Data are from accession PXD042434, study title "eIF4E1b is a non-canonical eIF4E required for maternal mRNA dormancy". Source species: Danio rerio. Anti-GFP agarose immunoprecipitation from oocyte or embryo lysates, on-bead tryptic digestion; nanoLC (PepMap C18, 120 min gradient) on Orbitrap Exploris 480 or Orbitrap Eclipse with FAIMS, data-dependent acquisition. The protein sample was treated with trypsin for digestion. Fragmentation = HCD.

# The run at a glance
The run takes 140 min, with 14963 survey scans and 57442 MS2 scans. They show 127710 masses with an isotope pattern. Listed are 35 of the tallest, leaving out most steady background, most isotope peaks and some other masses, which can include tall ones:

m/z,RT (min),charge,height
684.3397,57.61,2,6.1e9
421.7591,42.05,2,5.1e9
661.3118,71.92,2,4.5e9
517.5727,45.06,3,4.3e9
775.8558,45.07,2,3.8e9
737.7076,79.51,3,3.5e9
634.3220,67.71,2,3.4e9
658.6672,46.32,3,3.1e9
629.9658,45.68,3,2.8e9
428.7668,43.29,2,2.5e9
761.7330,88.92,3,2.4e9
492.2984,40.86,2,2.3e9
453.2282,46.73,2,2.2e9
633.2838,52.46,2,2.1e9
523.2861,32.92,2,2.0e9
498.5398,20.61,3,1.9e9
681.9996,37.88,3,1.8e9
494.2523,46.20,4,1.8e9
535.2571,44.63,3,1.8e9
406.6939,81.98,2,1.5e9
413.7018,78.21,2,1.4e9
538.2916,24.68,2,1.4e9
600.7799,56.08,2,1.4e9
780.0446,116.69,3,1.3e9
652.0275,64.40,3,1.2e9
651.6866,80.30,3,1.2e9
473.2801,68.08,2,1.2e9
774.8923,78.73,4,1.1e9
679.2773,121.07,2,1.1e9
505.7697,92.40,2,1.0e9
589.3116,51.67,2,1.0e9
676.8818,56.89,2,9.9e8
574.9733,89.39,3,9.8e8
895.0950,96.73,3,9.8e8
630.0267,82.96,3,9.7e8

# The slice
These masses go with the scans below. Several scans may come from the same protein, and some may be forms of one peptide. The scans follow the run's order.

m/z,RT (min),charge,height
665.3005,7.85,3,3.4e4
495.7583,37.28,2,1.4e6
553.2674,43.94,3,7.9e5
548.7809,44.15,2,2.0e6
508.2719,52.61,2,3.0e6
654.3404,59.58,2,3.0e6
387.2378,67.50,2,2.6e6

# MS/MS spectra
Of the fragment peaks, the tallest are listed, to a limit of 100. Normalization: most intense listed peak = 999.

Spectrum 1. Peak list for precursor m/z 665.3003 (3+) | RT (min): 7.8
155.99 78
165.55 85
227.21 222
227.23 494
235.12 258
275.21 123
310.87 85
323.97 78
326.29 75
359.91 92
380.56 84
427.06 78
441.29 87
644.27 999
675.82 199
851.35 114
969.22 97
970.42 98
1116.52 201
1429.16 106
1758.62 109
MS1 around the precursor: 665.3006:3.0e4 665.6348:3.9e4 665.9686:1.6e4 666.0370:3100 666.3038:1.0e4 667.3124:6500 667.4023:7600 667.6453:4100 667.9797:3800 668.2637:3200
Peptide call: RAADDDPHTETEHEDKK
Certainty: tentative
Close rivals: nothing close
Explained peaks: 275.21 -> y2 | 1116.52 -> y9 | 675.82 -> y11(2+) | 644.27 -> b6 | 851.35 -> b15-H2O(2+) | 235.12 -> internal-PH

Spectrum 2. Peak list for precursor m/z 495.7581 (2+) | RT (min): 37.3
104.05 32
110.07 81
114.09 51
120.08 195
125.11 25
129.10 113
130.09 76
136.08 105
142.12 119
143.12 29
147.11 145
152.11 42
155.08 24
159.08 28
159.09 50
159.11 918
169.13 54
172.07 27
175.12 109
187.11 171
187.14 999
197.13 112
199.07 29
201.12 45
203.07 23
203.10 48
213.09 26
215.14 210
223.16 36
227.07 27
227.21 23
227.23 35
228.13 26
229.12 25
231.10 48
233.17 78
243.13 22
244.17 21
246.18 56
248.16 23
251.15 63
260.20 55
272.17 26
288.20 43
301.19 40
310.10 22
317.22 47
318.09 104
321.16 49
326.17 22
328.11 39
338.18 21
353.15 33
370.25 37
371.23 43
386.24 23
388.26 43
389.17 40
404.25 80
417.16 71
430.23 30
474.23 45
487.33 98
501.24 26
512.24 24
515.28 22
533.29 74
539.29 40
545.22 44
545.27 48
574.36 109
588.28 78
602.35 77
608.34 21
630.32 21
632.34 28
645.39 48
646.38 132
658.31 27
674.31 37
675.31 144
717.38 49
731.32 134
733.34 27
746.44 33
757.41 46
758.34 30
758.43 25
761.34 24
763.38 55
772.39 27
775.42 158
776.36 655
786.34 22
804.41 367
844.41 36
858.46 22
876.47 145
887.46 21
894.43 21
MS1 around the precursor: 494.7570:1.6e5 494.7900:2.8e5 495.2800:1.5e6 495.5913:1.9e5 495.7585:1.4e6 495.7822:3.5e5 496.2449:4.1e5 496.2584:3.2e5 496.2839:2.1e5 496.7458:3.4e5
Peptide call: EDTASGIGLK
Certainty: good
Close rivals: nothing close
Explained peaks: 147.11 -> y1 | 260.20 -> y2 | 317.22 -> y3 | 487.33 -> y5 | 244.17 -> y5(2+) | 574.36 -> y6 | 645.39 -> y7 | 746.44 -> y8 | 417.16 -> b4 | 731.32 -> b8 | 844.41 -> b9 | 129.10 -> y1-H2O | 130.09 -> y1-NH3 | 227.07 -> b2-H2O | 328.11 -> b3-H2O | 389.17 -> a4
Probably co-isolated: LTELEGTVK, charge 2, m/z 495.28; its peaks: 215.14 -> b2 | 246.18 -> y2 | 404.25 -> y4 | 533.29 -> y5 | 646.38 -> y6 | 775.42 -> y7 | 876.47 -> y8

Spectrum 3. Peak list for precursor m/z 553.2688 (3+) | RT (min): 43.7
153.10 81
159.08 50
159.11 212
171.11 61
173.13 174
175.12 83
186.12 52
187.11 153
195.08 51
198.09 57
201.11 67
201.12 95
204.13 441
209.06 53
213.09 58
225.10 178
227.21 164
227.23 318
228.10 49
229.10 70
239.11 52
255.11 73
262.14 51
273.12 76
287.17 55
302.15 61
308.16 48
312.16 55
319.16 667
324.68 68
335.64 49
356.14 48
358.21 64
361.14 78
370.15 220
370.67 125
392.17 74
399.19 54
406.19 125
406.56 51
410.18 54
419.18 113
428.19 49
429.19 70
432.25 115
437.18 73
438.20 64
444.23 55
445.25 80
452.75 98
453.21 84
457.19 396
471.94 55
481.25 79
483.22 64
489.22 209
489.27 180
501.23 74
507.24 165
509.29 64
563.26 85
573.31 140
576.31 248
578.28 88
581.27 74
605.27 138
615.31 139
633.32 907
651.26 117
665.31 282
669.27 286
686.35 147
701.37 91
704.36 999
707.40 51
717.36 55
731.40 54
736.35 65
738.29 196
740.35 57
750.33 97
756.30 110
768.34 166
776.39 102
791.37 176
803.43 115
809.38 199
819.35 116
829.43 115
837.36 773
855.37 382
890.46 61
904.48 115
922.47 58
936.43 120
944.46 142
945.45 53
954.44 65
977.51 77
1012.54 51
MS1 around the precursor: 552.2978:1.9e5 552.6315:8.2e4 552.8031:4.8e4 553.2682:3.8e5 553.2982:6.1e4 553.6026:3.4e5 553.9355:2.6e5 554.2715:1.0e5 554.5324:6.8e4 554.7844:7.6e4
Peptide call: TMHSPDVSVAGSGIN[Deamidated]GK
Certainty: firm
Close rivals: nothing close
Explained peaks: 204.13 -> y2 | 319.16 -> y3 | 432.25 -> y4 | 489.27 -> y5 | 576.31 -> y6 | 633.32 -> y7 | 704.36 -> y8 | 803.43 -> y9 | 890.46 -> y10 | 370.15 -> b3 | 457.19 -> b4 | 669.27 -> b6 | 768.34 -> b7 | 855.37 -> b8 | 428.19 -> b8(2+) | 954.44 -> b9 | 186.12 -> y2-H2O | 187.11 -> y2-NH3 | 615.31 -> y7-H2O | 308.16 -> y7-H2O(2+) | 686.35 -> y8-H2O | 651.26 -> b6-H2O | 750.33 -> b7-H2O | 837.36 -> b8-H2O | 419.18 -> b8-H2O(2+) | 936.43 -> b9-H2O | 429.19 -> a4 | 171.11 -> internal-VA | 213.09 -> internal-PD | 225.10 -> internal-HS | 273.12 -> internal-AGSG | 312.16 -> internal-PDV | 399.19 -> internal-SPDV | 437.18 -> internal-HSPD

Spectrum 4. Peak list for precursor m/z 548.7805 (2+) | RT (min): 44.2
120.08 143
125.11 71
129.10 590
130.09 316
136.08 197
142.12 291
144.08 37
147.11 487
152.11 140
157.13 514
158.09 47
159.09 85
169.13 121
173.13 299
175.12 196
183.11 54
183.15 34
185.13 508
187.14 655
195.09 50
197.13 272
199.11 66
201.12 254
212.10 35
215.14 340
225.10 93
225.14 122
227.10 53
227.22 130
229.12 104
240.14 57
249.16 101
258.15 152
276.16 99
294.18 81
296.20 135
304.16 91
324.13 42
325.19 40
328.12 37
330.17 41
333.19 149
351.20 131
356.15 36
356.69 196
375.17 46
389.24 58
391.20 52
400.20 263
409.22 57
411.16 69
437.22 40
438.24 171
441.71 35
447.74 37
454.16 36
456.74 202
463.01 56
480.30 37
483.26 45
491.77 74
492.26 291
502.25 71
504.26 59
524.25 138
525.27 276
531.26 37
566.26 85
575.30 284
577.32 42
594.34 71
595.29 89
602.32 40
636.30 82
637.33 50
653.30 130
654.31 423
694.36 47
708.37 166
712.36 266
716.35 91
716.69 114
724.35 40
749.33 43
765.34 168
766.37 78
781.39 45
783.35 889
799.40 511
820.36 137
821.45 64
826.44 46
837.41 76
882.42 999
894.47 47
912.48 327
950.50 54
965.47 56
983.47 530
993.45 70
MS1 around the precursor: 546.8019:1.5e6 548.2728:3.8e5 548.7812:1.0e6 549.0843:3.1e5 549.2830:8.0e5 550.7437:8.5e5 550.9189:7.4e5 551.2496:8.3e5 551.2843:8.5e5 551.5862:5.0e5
Peptide call: LTVEESSGFK
Certainty: firm
Close rivals: nothing close
Explained peaks: 147.11 -> y1 | 294.18 -> y2 | 351.20 -> y3 | 438.24 -> y4 | 525.27 -> y5 | 654.31 -> y6 | 783.35 -> y7 | 882.42 -> y8 | 441.71 -> y8(2+) | 983.47 -> y9 | 215.14 -> b2 | 129.10 -> y1-H2O | 130.09 -> y1-NH3 | 333.19 -> y3-H2O | 636.30 -> y6-H2O | 765.34 -> y7-H2O | 197.13 -> b2-H2O | 296.20 -> b3-H2O | 187.14 -> a2 | 330.17 -> internal-TVE | 120.08 -> immonium F

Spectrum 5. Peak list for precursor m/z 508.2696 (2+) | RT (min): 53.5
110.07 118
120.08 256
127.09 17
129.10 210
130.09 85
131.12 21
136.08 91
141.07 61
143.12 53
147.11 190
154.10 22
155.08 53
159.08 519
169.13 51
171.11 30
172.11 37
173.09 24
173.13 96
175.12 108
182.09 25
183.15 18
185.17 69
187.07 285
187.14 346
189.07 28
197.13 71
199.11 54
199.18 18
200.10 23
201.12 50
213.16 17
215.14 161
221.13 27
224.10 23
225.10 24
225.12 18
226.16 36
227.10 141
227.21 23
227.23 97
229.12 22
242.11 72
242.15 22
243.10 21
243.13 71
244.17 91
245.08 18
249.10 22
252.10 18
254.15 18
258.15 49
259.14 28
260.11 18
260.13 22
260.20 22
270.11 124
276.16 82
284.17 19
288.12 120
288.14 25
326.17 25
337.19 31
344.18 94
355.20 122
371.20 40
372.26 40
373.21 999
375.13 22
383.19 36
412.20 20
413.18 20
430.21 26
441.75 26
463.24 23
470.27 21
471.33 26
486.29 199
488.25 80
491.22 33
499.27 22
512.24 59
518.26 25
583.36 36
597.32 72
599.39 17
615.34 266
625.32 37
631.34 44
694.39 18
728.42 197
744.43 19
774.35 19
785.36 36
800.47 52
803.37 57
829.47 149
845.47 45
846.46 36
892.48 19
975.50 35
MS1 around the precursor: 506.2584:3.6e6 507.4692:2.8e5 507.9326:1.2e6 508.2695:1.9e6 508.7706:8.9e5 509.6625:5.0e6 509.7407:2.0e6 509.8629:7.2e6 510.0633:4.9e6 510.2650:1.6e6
Peptide call: DATLEIPEK
Certainty: firm
Close rivals: nothing close
Explained peaks: 147.11 -> y1 | 276.16 -> y2 | 373.21 -> y3 | 486.29 -> y4 | 615.34 -> y5 | 728.42 -> y6 | 829.47 -> y7 | 187.07 -> b2 | 288.12 -> b3 | 129.10 -> y1-H2O | 130.09 -> y1-NH3 | 258.15 -> y2-H2O | 355.20 -> y3-H2O | 597.32 -> y5-H2O | 441.75 -> y8-H2O(2+) | 270.11 -> b3-H2O | 383.19 -> b4-H2O | 512.24 -> b5-H2O | 625.32 -> b6-H2O | 159.08 -> a2 | 260.13 -> a3 | 499.27 -> parent-H2O(2+) | 155.08 -> internal-AT-H2O | 173.09 -> internal-AT | 187.14 -> internal-TL-CO | 197.13 -> internal-TL-H2O | 199.11 -> internal-PE-CO | 215.14 -> internal-TL | 225.12 -> internal-LE-H2O | 227.10 -> internal-PE | 243.13 -> internal-LE | 326.17 -> internal-TLE-H2O | 344.18 -> internal-TLE

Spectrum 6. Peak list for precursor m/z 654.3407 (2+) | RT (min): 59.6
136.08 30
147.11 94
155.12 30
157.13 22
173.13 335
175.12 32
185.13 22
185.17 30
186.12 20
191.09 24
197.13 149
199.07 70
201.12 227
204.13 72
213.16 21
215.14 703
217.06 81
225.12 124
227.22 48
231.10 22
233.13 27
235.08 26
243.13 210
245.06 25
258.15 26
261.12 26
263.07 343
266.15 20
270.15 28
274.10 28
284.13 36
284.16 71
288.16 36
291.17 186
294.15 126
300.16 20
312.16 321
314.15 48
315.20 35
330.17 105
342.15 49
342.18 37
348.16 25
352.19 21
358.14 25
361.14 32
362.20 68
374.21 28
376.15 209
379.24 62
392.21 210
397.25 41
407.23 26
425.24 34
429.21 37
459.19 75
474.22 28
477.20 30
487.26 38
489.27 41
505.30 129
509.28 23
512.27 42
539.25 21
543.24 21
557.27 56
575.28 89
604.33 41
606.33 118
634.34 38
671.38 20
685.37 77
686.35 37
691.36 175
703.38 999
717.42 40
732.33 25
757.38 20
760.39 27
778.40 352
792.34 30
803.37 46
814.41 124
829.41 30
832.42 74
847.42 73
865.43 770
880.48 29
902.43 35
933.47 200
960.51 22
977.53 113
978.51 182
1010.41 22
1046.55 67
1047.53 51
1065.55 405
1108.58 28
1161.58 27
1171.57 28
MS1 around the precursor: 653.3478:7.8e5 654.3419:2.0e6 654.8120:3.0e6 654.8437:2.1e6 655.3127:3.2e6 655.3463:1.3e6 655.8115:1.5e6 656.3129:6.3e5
Peptide call: ELSLSSGELTSGK
Certainty: firm
Close rivals: nothing close
Explained peaks: 147.11 -> y1 | 204.13 -> y2 | 291.17 -> y3 | 392.21 -> y4 | 505.30 -> y5 | 634.34 -> y6 | 691.36 -> y7 | 778.40 -> y8 | 865.43 -> y9 | 978.51 -> y10 | 1065.55 -> y11 | 243.13 -> b2 | 330.17 -> b3 | 186.12 -> y2-H2O | 374.21 -> y4-H2O | 760.39 -> y8-H2O | 847.42 -> y9-H2O | 960.51 -> y10-H2O | 1047.53 -> y11-H2O | 225.12 -> b2-H2O | 312.16 -> b3-H2O | 425.24 -> b4-H2O | 512.27 -> b5-H2O | 215.14 -> a2 | 173.13 -> internal-LS-CO | 201.12 -> internal-LS | 270.15 -> internal-SLS-H2O | 274.10 -> internal-SGE | 288.16 -> internal-SLS | 300.16 -> internal-GEL | 361.14 -> internal-SSGE
Probably co-isolated: M[Oxidation]DLTEPPFSQK, charge 2, m/z 654.81; its peaks: 263.07 -> b2 | 362.20 -> y3 | 376.15 -> b3 | 477.20 -> b4 | 509.28 -> y4 | 606.33 -> y5 | 703.38 -> y6 | 832.42 -> y7 | 933.47 -> y8 | 1046.55 -> y9 | 1161.58 -> y10

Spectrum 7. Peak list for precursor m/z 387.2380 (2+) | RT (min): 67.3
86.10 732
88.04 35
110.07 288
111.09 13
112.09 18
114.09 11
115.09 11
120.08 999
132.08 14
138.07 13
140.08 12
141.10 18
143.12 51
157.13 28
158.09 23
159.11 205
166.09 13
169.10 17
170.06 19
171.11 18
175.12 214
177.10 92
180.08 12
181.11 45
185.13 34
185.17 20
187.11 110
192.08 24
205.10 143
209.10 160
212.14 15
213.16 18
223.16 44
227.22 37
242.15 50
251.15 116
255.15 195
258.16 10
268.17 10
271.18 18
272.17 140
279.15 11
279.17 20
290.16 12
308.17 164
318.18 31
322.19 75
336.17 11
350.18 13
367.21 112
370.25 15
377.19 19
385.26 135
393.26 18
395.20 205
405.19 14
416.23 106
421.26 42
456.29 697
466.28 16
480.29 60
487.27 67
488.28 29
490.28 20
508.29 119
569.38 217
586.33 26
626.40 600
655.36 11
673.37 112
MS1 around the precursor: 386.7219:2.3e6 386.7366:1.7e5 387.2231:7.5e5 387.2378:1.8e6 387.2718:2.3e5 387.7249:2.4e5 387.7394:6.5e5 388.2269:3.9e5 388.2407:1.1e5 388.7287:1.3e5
Peptide call: FGIALPR
Certainty: firm
Close rivals: nothing close
Explained peaks: 175.12 -> y1 | 272.17 -> y2 | 385.26 -> y3 | 456.29 -> y4 | 569.38 -> y5 | 626.40 -> y6 | 205.10 -> b2 | 318.18 -> b3 | 158.09 -> y1-NH3 | 255.15 -> y2-NH3 | 177.10 -> a2 | 143.12 -> internal-GI-CO | 157.13 -> internal-IA-CO | 171.11 -> internal-GI | 185.13 -> internal-IA | 242.15 -> internal-GIA | 86.10 -> immonium L/I | 112.09 -> immonium R-NH3 | 120.08 -> immonium F

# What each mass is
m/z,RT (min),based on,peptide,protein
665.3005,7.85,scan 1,RAADDDPHTETEHEDKK (uncertain),"pus1, if the peptide is right"
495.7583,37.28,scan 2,EDTASGIGLK,ahnak
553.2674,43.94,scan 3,TMHSPDVSVAGSGIN[Deamidated]GK,ahnak
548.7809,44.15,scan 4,LTVEESSGFK,ahnak
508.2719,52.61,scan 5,DATLEIPEK,ahnak
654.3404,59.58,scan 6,ELSLSSGELTSGK,ahnak
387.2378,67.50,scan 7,FGIALPR,ahnak

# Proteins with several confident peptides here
- Scans 2, 3, 4, 5, 6 and 7: 6 peptides of AHNAK nucleoprotein (ahnak, F1QZ50). These scans cover residues 6062-6087, 6143-6152, 6178-6184 and 6265-6287 of its 6417 residues.